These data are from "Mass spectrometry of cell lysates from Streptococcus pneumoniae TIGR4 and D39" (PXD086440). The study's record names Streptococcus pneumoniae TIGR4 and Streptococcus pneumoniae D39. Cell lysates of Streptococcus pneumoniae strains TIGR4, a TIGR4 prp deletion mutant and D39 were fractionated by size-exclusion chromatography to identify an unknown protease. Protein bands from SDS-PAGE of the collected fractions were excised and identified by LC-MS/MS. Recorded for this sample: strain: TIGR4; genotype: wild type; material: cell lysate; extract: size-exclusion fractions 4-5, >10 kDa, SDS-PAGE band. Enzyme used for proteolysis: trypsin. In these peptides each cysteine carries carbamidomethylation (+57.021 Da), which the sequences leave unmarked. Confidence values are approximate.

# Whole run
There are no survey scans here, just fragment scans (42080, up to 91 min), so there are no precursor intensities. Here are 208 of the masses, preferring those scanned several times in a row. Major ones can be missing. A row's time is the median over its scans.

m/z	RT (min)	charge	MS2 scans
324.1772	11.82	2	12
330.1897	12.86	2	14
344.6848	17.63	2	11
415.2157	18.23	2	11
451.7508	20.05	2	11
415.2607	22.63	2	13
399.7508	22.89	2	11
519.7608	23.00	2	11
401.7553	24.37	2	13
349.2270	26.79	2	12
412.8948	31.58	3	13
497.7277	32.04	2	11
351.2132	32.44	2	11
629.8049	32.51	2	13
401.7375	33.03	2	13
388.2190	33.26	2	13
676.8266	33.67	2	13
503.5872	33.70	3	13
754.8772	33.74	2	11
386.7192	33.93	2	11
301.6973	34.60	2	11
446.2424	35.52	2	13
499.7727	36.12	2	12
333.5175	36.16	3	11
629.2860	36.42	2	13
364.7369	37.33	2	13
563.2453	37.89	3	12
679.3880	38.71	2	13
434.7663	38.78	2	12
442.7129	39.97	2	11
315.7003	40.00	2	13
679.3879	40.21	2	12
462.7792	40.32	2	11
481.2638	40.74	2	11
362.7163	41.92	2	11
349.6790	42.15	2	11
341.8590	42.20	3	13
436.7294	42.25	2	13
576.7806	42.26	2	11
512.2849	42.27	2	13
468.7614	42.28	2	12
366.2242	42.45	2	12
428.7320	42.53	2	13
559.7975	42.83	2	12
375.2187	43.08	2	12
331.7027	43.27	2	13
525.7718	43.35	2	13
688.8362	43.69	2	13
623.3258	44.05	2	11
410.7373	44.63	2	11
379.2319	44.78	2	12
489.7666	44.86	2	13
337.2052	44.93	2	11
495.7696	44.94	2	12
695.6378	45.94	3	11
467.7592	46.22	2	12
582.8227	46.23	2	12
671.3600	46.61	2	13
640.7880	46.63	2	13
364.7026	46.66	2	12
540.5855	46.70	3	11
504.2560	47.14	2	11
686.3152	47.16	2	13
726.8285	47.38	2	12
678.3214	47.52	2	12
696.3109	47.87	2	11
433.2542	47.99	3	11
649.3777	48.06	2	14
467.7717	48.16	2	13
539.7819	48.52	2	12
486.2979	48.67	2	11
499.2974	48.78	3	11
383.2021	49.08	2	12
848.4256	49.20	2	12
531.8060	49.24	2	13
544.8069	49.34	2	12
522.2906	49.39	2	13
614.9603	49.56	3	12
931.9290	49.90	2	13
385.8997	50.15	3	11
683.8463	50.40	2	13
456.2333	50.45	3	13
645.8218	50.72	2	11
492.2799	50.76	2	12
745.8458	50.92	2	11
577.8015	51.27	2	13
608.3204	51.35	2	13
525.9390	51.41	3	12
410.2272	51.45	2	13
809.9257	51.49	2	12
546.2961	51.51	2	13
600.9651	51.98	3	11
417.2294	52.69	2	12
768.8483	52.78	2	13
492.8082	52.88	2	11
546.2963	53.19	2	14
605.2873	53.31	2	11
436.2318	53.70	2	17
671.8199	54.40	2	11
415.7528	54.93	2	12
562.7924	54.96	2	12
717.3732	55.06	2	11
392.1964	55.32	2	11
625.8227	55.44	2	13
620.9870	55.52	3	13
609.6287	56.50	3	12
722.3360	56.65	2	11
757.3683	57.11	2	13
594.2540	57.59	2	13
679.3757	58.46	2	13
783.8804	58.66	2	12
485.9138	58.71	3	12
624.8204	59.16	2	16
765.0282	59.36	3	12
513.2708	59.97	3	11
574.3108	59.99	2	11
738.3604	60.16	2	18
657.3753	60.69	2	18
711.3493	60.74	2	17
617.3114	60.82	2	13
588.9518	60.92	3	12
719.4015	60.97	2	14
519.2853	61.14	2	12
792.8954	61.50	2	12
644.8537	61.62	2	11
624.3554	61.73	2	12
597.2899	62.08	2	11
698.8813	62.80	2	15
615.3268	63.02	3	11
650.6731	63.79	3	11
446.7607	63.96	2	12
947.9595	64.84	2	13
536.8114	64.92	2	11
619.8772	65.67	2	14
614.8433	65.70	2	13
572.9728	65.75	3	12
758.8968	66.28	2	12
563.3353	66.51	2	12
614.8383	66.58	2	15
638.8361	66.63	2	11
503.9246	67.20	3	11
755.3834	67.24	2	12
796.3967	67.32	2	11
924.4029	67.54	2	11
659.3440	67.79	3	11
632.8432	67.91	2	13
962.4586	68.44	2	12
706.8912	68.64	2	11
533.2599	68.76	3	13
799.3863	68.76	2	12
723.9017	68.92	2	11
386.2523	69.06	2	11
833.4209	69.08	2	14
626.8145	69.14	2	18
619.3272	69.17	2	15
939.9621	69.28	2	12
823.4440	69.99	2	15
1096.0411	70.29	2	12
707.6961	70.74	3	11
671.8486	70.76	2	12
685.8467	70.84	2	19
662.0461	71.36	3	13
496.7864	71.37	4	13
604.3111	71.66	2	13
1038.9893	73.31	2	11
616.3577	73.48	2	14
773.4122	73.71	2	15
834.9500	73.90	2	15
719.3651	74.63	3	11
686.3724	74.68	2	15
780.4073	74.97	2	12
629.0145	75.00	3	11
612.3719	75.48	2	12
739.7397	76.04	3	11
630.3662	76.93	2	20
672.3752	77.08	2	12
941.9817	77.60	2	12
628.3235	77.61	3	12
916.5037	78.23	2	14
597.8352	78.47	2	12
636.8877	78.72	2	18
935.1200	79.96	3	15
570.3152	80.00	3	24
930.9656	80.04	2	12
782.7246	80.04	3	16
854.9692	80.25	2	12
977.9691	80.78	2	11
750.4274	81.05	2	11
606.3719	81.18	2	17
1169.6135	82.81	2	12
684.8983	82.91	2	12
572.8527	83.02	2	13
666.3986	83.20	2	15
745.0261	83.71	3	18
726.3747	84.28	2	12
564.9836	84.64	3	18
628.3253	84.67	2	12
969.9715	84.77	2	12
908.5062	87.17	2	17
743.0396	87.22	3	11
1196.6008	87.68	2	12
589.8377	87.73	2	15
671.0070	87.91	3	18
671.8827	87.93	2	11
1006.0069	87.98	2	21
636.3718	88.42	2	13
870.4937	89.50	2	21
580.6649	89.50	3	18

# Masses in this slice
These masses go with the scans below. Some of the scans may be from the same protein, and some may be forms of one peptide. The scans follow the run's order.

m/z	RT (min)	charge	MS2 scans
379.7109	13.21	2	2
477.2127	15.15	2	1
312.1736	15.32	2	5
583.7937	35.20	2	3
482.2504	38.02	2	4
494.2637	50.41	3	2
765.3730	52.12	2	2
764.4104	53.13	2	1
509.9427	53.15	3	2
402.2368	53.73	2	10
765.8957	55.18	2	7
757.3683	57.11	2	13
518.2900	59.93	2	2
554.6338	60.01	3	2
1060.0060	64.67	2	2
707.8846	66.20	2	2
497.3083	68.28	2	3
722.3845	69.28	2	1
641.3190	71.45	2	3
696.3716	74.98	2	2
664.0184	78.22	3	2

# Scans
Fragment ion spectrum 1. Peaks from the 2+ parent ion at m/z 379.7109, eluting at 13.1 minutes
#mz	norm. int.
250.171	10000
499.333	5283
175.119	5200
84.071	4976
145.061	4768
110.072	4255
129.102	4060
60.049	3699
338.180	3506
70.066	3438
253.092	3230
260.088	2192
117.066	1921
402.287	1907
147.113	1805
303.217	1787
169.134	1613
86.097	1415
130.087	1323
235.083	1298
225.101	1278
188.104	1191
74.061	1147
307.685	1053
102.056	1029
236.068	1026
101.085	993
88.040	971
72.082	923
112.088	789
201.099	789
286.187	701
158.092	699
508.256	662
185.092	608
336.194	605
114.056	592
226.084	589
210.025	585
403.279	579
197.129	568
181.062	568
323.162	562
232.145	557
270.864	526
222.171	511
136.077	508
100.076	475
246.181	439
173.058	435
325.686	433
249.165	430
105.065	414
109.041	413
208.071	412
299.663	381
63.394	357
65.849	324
Hits: {"SGDPVKR": "99%"}
Identified fragments:
- y_4(2+), 250.171
- y_4, 499.333
- y_1, 175.119
- b_2, 145.061
- imm. P, 70.066
- b_3, 260.088
- a_2, 117.066
- y_3, 402.287
- y_2, 303.217
- PV-CO internal, 169.134
- y_5(2+), 307.685
- imm. D, 88.040
- imm. V, 72.082
- imm. R-NH3, 112.088
- y_2-NH3, 286.187
- y_1-NH3, 158.092
- y_6(2+), 336.194
- PV internal, 197.129
- GD internal, 173.058

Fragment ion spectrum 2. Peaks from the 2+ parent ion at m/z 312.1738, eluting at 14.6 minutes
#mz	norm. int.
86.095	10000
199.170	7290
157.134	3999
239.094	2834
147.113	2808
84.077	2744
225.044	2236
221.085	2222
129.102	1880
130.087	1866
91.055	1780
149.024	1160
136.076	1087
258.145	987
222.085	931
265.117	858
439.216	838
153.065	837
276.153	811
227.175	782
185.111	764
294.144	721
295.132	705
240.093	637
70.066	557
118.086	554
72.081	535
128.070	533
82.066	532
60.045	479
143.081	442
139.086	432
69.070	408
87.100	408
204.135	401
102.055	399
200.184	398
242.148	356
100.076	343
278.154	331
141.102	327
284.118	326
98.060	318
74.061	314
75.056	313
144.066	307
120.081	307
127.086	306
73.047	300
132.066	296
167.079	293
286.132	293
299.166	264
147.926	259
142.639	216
Hits: unidentified

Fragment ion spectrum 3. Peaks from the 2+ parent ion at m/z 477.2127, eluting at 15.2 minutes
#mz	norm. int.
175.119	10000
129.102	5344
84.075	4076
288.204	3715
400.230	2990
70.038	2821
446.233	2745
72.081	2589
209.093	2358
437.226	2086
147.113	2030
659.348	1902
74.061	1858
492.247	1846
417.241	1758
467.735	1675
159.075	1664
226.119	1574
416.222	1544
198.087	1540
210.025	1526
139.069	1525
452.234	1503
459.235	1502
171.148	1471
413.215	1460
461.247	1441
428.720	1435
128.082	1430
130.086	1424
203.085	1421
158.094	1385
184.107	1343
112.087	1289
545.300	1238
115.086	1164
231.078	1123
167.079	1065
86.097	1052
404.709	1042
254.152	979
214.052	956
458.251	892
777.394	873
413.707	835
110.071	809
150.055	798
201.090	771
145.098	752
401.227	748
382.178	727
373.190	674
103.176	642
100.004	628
Hits: {"M[+15.9949]M[+15.9949]NQEIR": "99%"}
Identified fragments:
- y_1, 175.119
- y_2, 288.204
- y_5, 659.348
- y_3, 417.241
- y_1-NH3, 158.094
- imm. R-NH3, 112.087
- y_4, 545.300
- b_2-CH4SO, 231.078
- imm. L/I, 86.097

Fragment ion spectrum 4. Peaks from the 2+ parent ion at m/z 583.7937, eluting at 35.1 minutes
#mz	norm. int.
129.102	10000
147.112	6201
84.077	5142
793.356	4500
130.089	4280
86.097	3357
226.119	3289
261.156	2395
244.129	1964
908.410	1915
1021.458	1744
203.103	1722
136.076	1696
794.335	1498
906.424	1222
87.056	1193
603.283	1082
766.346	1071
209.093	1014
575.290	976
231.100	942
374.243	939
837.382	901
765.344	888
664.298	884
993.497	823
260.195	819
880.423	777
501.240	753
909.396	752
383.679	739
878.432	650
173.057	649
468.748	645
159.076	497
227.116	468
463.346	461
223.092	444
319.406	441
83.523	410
Hits: {"TENRYELNK": "99%"}
Identified fragments:
- y_1-H2O, 129.102
- y_1, 147.112
- b_6, 793.356
- imm. L/I, 86.097
- y_2, 261.156
- y_2-NH3, 244.129
- a_2, 203.103
- imm. Y, 136.076
- b_7, 906.424
- imm. N, 87.056
- p-NH3(2+), 575.290
- b_2, 231.100
- y_3, 374.243
- b_5, 664.298
- b_4, 501.240
- a_7, 878.432
- y_7(2+), 468.748

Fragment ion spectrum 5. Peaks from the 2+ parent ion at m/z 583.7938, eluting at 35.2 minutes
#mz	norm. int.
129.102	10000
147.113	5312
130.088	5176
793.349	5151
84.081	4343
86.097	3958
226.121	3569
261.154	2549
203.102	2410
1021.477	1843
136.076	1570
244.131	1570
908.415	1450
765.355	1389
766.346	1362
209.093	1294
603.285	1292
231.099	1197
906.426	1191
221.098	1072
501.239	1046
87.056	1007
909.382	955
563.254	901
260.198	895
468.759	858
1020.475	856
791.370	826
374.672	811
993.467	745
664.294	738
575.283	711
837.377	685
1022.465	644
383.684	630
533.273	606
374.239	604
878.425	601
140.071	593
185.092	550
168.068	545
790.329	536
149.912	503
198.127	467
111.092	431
The same precursor as scan 4 and at about the same time. Shared peaks include that scan's b_2, b_4, b_5, b_6, b_7, y_1, y_2 and y_3.
Hits: {"TENRYELNK": "99%"}
Identified fragments:
- y_1-H2O, 129.102
- y_1, 147.113
- y_1-NH3, 130.088
- b_6, 793.349
- imm. K-NH3, 84.081
- imm. L/I, 86.097
- y_2, 261.154
- a_2, 203.102
- imm. Y, 136.076
- y_2-NH3, 244.131
- a_6, 765.355
- b_2, 231.099
- b_7, 906.426
- b_4, 501.239
- imm. N, 87.056
- ENRY internal, 563.254
- b_8, 1020.475
- b_5, 664.294
- p-NH3(2+), 575.283
- y_8(2+), 533.273
- y_3, 374.239

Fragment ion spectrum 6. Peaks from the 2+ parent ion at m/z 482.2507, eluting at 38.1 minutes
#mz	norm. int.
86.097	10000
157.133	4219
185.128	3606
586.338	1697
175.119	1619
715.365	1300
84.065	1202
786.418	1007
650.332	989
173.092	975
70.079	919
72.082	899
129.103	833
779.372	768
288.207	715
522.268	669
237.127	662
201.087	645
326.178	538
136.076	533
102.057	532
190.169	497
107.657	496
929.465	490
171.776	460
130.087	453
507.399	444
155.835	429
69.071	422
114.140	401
Hits: {"IAEGASM[+15.9949]IR": "99%"}
Identified fragments:
- imm. L/I, 86.097
- a_2, 157.133
- b_2, 185.128
- y_1, 175.119
- y_6, 650.332
- AE-CO internal, 173.092
- y_7, 779.372
- y_2, 288.207
- y_4, 522.268
- AE internal, 201.087
- imm. E, 102.057

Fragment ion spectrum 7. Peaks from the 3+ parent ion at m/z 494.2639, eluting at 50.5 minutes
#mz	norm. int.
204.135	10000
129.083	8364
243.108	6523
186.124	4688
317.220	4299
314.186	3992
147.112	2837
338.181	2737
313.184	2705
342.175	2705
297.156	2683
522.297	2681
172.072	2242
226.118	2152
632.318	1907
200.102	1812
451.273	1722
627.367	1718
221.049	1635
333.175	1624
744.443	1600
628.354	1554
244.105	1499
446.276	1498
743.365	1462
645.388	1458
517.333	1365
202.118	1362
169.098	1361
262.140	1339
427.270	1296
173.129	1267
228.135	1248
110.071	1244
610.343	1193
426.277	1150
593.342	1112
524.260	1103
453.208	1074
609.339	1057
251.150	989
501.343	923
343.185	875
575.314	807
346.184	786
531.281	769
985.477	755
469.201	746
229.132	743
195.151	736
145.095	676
Hits: {"SIHIAAQQGEIADK": "99%"}
Identified fragments:
- y_1, 147.112
- b_3, 338.181
- b_5, 522.297
- y_6, 632.318
- b_4, 451.273
- y_3, 333.175
- y_7-NH3, 743.365
- y_2, 262.140
- a_2, 173.129
- imm. H, 110.071
- b_6, 593.342
- y_5, 575.314

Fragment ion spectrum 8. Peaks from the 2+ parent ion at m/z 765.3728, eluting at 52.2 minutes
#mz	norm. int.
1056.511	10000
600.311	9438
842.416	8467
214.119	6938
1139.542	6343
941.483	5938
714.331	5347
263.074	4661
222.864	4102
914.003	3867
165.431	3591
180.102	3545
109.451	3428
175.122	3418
Hits: {"GGVIM[+15.9949]DVQNPEQAR": "90%"}
Identified fragments:
- y_9, 1056.511
- y_5, 600.311
- y_7, 842.416
- b_3, 214.119
- y_10-CH4SO, 1139.542
- y_8, 941.483
- y_1, 175.122

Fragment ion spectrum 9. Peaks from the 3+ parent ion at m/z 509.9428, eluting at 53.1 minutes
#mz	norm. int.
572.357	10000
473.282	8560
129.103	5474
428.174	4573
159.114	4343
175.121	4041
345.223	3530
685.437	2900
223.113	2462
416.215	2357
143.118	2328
Hits: {"TKGEPGTGDIVQAVR": "90%"}
Identified fragments:
- y_5, 572.357
- y_4, 473.282
- y_1, 175.121
- y_3, 345.223
- y_6, 685.437
- b_4, 416.215

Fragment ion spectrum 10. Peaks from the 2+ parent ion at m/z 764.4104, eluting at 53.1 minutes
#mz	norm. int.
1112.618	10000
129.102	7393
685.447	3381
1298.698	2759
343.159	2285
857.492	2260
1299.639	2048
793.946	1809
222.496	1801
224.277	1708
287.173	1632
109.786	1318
Hits: {"TKGEPGTGDIVQAVR": "90%"}
Identified fragments:
- y_11, 1112.618
- y_6, 685.447
- y_8, 857.492
- b_3, 287.173

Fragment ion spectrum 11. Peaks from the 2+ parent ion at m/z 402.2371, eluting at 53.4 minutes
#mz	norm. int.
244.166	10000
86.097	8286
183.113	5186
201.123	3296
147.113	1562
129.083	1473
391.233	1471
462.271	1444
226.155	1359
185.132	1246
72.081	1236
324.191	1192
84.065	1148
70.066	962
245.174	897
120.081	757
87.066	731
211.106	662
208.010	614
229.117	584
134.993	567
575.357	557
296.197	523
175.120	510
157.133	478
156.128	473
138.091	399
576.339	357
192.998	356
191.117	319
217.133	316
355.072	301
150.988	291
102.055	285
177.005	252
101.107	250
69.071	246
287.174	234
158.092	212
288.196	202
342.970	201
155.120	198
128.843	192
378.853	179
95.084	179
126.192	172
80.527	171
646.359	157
Hits: {"EVIAFPK": "99%"}
Identified fragments:
- y_2, 244.166
- imm. L/I, 86.097
- a_2, 201.123
- y_1, 147.113
- y_3, 391.233
- y_4, 462.271
- y_2-H2O, 226.155
- imm. V, 72.081
- b_3-H2O, 324.191
- imm. P, 70.066
- imm. F, 120.081
- b_2-H2O, 211.106
- b_2, 229.117
- y_5, 575.357
- a_1, 102.055
- imm. K, 101.107

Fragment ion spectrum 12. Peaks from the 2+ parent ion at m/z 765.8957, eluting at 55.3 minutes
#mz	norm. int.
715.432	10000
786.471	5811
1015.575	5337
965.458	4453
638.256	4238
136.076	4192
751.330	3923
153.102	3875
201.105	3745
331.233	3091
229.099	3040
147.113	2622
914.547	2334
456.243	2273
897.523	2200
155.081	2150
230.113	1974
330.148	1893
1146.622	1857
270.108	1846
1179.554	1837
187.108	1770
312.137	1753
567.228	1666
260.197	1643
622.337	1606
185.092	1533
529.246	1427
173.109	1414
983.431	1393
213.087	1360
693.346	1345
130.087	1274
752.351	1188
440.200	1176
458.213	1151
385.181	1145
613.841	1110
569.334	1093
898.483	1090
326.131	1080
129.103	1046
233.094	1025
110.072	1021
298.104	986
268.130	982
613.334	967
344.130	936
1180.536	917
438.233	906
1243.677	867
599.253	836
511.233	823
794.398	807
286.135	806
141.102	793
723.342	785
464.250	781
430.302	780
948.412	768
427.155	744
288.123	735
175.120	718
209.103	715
Hits: {"ATDPMTQAPSTVALK": "99%"}
Identified fragments:
- y_7, 715.432
- y_8, 786.471
- y_10, 1015.575
- y_3, 331.233
- y_1, 147.113
- PSTVA internal, 456.243
- b_2-H2O, 155.081
- PMT internal, 330.148
- y_11, 1146.622
- b_3-H2O, 270.108
- PMT-H2O internal, 312.137
- y_2, 260.197
- y_12(2+), 622.337
- PMTQA internal, 529.246
- y_1-NH3, 130.087
- y_12-H2O(2+) iso1, 613.841
- y_1-H2O, 129.103
- y_12-H2O(2+), 613.334
- DPM internal, 344.130
- y_12, 1243.677
- b_6-H2O, 599.253
- y_4, 430.302
- b_3, 288.123
Likely interfering peptide: HADQDAIYSIDVGNTTQTSTR [z=3] - y_1 175.120, b_2 209.103, b_6 638.256, y_7 794.398, y_9 965.458, y_11 1179.554

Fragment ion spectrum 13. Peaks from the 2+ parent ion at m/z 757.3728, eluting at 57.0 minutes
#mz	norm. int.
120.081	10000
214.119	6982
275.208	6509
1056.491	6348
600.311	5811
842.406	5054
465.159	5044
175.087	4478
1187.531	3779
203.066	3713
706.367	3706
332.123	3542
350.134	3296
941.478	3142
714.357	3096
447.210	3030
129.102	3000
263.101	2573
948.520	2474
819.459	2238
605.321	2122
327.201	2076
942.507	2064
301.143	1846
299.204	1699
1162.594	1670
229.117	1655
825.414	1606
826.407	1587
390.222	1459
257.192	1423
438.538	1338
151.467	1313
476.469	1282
Against scan 8, the neutral mass is about 16.00 Da lighter. Shared peaks include that scan's b_3, y_5, y_7, y_8 and y_9.
Hits: {"GGVIMDVQNPEQAR": "99%"}
Identified fragments:
- b_3, 214.119
- y_9, 1056.491
- y_5, 600.311
- y_7, 842.406
- y_10, 1187.531
- y_8, 941.478
- y_6, 714.357
- b_4, 327.201
Likely interfering peptide: DSFDVELTSAGDKK [z=2] - b_2 203.066, y_2 275.208, b_3 350.134, b_4 465.159, y_6 605.321, y_7 706.367, y_8 819.459, y_11 1162.594

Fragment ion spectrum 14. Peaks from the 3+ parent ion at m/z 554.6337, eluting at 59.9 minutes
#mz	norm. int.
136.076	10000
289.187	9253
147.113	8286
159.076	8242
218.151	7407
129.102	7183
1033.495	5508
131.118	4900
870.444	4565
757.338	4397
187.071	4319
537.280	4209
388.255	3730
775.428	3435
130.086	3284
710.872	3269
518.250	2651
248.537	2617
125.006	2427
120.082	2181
Hits: {"IQNLREDELYVAAK": "90%"}
Identified fragments:
- imm. Y, 136.076
- y_3, 289.187
- y_1, 147.113
- y_2, 218.151
- y_1-H2O, 129.102
- y_4, 388.255
- y_7-H2O, 775.428
- y_1-NH3, 130.086
- y_12(2+), 710.872

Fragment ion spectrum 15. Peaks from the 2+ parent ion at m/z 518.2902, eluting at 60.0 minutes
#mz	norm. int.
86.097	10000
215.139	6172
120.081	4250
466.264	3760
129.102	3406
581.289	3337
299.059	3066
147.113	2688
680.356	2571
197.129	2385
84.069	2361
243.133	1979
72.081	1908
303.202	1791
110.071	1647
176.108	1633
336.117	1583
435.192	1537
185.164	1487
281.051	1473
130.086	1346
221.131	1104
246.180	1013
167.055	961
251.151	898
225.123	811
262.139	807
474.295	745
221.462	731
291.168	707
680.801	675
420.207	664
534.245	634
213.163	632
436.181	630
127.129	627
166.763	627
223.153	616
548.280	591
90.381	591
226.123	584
Hits: {"ELIVDYGVK": "99%"}
Identified fragments:
- imm. L/I, 86.097
- a_2, 215.139
- y_4, 466.264
- y_1-H2O, 129.102
- y_5, 581.289
- y_1, 147.113
- y_6, 680.356
- b_2, 243.133
- imm. V, 72.081
- y_3, 303.202
- DYG internal, 336.117
- y_1-NH3, 130.086
- y_2, 246.180
- b_2-H2O, 225.123

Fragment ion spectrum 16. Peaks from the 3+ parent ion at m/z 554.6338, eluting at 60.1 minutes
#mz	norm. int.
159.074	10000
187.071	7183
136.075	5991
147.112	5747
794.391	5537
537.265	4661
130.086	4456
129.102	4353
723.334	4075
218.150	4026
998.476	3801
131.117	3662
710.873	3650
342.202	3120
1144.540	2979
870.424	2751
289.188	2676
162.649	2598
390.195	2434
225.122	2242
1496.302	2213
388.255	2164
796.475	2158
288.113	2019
The same precursor as scan 14 and at about the same time. Shared peaks include scan 14's y_1, y_2, y_3, y_4 and y_12(2+).
Hits: {"IQNLREDELYVAAK": "90%"}
Identified fragments:
- imm. Y, 136.075
- y_1, 147.112
- y_1-NH3, 130.086
- y_1-H2O, 129.102
- y_2, 218.150
- b_8, 998.476
- y_12(2+), 710.873
- y_3, 289.188
- b_2-NH3, 225.122
- y_4, 388.255

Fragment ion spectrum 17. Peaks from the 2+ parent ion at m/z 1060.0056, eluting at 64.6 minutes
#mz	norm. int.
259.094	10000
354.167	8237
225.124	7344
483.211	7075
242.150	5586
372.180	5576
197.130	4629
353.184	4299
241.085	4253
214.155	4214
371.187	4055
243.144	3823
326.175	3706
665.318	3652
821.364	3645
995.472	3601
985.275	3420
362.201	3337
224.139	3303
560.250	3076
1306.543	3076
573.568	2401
Hits: {"QLEELSLQVEEDETNKTN": "60%"}
Identified fragments:
- EE internal, 259.094
- b_3-NH3, 354.167
- b_2-NH3, 225.124
- b_4-NH3, 483.211
- b_2, 242.150
- b_3-H2O, 353.184
- a_2, 214.155
- b_3, 371.187
- NK internal, 243.144
- y_7, 821.364
- y_3, 362.201
- b_2-H2O, 224.139

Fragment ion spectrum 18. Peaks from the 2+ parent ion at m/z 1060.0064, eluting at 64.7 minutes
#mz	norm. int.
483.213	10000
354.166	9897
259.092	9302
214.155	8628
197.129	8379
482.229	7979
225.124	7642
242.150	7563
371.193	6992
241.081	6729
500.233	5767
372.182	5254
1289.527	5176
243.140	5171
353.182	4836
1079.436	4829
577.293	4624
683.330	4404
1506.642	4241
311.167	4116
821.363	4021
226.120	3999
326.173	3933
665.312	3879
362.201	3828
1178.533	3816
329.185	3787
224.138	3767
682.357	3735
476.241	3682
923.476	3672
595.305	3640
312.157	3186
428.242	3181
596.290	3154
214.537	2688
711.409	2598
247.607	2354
Hits: {"QLEELSLQVEEDETNKTN": "99%"}
Identified fragments:
- b_4-NH3, 483.213
- b_3-NH3, 354.166
- EE internal, 259.092
- a_2, 214.155
- b_4-H2O, 482.229
- b_2-NH3, 225.124
- b_2, 242.150
- b_3, 371.193
- EE-H2O internal, 241.081
- b_4, 500.233
- y_11-NH3, 1289.527
- b_3-H2O, 353.182
- y_9, 1079.436
- y_5, 577.293
- b_6-NH3, 683.330
- y_7, 821.363
- y_3, 362.201
- y_10, 1178.533
- b_2-H2O, 224.138
- y_4, 476.241
- b_8-H2O, 923.476
- b_5-H2O, 595.305
- b_5-NH3, 596.290

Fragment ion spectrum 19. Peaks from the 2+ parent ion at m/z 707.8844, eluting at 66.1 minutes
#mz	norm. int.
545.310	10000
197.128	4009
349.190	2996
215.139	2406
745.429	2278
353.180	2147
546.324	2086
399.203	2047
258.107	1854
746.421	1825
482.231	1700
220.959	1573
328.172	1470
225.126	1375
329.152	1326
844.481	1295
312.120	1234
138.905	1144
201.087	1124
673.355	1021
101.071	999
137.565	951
Hits: {"EIQEAVSIPVMAK": "90%"}
Identified fragments:
- y_5, 545.310
- PV internal, 197.128
- y_3, 349.190
- a_2, 215.139
- y_7, 745.429
- b_3-H2O, 353.180
- PVMA internal, 399.203
- QE internal, 258.107
- b_4-H2O, 482.231
- b_2-H2O, 225.126
- y_8, 844.481
- EA internal, 201.087
- imm. Q, 101.071

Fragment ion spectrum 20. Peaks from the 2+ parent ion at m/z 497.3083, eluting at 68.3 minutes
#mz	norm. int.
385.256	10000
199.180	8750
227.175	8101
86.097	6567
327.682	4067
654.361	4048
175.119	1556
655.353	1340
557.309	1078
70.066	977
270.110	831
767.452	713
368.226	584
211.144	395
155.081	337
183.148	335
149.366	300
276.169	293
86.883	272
Hits: {"ILLPGDPLR": "99%"}
Identified fragments:
- y_3, 385.256
- a_2, 199.180
- b_2, 227.175
- imm. L/I, 86.097
- y_6(2+), 327.682
- y_6, 654.361
- y_1, 175.119
- y_5, 557.309
- imm. P, 70.066
- PGD internal, 270.110
- y_7, 767.452
- y_3-NH3, 368.226
- LP internal, 211.144
- PG internal, 155.081
- LP-CO internal, 183.148

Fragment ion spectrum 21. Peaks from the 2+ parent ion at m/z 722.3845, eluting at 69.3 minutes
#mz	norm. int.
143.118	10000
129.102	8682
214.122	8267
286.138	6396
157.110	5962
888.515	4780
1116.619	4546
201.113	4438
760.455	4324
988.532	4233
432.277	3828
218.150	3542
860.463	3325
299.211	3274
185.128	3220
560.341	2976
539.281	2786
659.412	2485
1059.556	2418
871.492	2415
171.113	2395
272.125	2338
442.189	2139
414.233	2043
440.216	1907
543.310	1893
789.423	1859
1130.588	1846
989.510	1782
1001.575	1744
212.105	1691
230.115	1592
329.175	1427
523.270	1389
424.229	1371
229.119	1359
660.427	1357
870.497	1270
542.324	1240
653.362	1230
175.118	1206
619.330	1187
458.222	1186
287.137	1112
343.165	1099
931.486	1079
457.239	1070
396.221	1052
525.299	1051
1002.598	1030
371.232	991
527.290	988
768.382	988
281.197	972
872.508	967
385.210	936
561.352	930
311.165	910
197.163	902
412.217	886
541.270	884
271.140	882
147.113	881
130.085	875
Hits: {"IAEAAGAAAVMALER": "90%"}
Identified fragments:
- y_1-H2O, 157.110
- y_10, 988.532
- y_8, 860.463
- b_2, 185.128
- y_11, 1059.556
- y_7, 789.423
- y_12, 1130.588
- y_1, 175.118
- y_5, 619.330
- y_2-NH3, 287.137
- y_9, 931.486
- b_4, 385.210
Likely interfering peptide: GVGIDIQTVQTIAK [z=2] - y_1 147.113, y_2 218.150, y_4 432.277, y_5 560.341, y_7 760.455, y_8 888.515, y_10 1116.619

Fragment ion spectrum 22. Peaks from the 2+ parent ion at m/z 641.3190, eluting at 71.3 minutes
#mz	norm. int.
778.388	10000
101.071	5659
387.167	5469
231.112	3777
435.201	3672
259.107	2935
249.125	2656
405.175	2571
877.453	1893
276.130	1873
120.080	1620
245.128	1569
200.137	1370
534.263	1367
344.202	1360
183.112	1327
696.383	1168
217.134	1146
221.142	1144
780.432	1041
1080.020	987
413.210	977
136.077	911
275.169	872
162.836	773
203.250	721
Hits: {"EFQVPFVCGAK": "99%"}
Identified fragments:
- y_7, 778.388
- imm. Q, 101.071
- b_3-H2O, 387.167
- y_4, 435.201
- b_2-H2O, 259.107
- a_2, 249.125
- b_3, 405.175
- y_8, 877.453
- imm. F, 120.080
- PF internal, 245.128
- y_2-H2O, 200.137
- y_5, 534.263
- PF-CO internal, 217.134
- y_3, 275.169

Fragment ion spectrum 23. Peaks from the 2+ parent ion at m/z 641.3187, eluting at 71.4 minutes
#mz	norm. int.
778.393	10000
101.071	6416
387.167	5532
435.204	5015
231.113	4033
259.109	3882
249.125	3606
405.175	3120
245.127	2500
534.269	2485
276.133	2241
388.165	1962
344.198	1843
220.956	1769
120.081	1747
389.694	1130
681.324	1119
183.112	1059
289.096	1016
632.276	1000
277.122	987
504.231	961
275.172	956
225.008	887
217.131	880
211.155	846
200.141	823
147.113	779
Same precursor as scan 22 and at about the same time. Recurring here: scan 22's b_3, y_3, y_4, y_5 and y_7.
Hits: {"EFQVPFVCGAK": "99%"}
Identified fragments:
- y_7, 778.393
- imm. Q, 101.071
- b_3-H2O, 387.167
- y_4, 435.204
- b_2-H2O, 259.109
- a_2, 249.125
- b_3, 405.175
- PF internal, 245.127
- y_5, 534.269
- FQ internal, 276.133
- VCGA internal, 388.165
- VPF internal, 344.198
- imm. F, 120.081
- y_7(2+), 389.694
- CGA internal, 289.096
- b_2, 277.122
- PFVC internal, 504.231
- y_3, 275.172
- y_2-H2O, 200.141
- y_1, 147.113

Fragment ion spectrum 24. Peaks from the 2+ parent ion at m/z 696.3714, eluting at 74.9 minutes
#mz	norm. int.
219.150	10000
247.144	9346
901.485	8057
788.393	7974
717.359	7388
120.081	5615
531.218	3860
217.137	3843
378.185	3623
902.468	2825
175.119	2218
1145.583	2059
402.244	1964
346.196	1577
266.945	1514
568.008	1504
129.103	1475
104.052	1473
Hits: {"FVMLLAGEENIR": "99%"}
Identified fragments:
- a_2, 219.150
- b_2, 247.144
- y_8, 901.485
- y_7, 788.393
- y_6, 717.359
- imm. F, 120.081
- b_3, 378.185
- y_1, 175.119
- y_10, 1145.583
- y_3, 402.244
- imm. M, 104.052

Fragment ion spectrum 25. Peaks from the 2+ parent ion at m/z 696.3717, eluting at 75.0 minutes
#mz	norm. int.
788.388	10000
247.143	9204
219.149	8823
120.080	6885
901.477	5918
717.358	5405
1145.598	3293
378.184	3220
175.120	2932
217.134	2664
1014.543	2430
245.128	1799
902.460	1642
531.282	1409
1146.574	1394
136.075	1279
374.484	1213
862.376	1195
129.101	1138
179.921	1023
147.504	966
Same precursor as scan 24 and at about the same time. The peaks in common include that scan's b_2, b_3, y_1, y_6, y_7, y_8 and y_10.
Hits: {"FVMLLAGEENIR": "99%"}
Identified fragments:
- y_7, 788.388
- b_2, 247.143
- a_2, 219.149
- imm. F, 120.080
- y_8, 901.477
- y_6, 717.358
- y_10, 1145.598
- b_3, 378.184
- y_1, 175.120
- y_9, 1014.543
- y_4, 531.282

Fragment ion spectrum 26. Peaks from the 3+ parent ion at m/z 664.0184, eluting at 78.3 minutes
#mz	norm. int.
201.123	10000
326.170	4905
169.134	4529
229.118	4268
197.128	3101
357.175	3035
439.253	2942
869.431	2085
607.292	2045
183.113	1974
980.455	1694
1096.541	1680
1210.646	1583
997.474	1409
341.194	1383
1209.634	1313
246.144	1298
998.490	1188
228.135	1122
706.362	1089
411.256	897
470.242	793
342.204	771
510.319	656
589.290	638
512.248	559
Hits: {"DLQVPVELVQYVHEHGK": "99%"}
Identified fragments:
- a_2, 201.123
- PVE internal, 326.170
- VP-CO internal, 169.134
- b_2, 229.118
- VP internal, 197.128
- b_3, 357.175
- PVEL internal, 439.253
- y_7, 869.431
- y_5, 607.292
- y_8-NH3, 980.455
- y_9, 1096.541
- y_10 iso1, 1210.646
- y_8, 997.474
- y_3, 341.194
- y_10, 1209.634
- QV internal, 228.135
- y_6, 706.362
- y_4, 470.242
- VEL internal, 342.204
- y_5-H2O, 589.290

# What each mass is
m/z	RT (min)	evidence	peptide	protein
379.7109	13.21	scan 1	SGDPVKR	pdxS
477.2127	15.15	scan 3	M[+15.9949]M[+15.9949]NQEIR	pdxS
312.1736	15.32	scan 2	unlabelled	-
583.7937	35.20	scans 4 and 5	TENRYELNK	pdxS
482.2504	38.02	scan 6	IAEGASM[+15.9949]IR	pdxS
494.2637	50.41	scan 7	SIHIAAQQGEIADK	deoD
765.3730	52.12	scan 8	GGVIM[+15.9949]DVQNPEQAR	pdxS
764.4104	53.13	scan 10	TKGEPGTGDIVQAVR	pdxS
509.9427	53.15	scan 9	TKGEPGTGDIVQAVR	pdxS
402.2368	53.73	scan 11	EVIAFPK	aspS
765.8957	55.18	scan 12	ATDPMTQAPSTVALK	aspS
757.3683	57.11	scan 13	GGVIMDVQNPEQAR	pdxS
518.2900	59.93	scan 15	ELIVDYGVK	deoD
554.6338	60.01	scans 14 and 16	IQNLREDELYVAAK	pdxS
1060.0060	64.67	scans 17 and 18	QLEELSLQVEEDETNKTN	aspS
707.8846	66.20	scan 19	EIQEAVSIPVMAK	pdxS
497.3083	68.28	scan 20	ILLPGDPLR	deoD
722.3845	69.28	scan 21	IAEAAGAAAVMALER	pdxS
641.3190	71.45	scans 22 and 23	EFQVPFVCGAK	pdxS
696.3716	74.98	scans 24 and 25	FVMLLAGEENIR	aspS
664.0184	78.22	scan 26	DLQVPVELVQYVHEHGK	pdxS

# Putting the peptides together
- Scans 1, 3, 4, 5, 6, 8, 9, 10, 13, 14, 16, 19, 21, 22, 23 and 26: 11 peptides of Pyridoxal 5'-phosphate synthase subunit PdxS (pdxS, Q04JN5). These scans cover residues 2-10, 18-46, 68-80, 119-129, 138-161, 165-171, 173-203 and 240-246 of its 291 residues.
- Scans 7, 15 and 20: 3 peptides of Purine nucleoside phosphorylase DeoD-type (deoD, Q04L76). These scans cover residues 2-24 and 75-83 of its 236 residues.
- Scans 11, 12, 18, 24 and 25: 4 peptides of Aspartate--tRNA ligase (aspS, Q97ND6). These scans cover residues 533-551 and 555-587 of its 587 residues. Scan 17 may belong here too.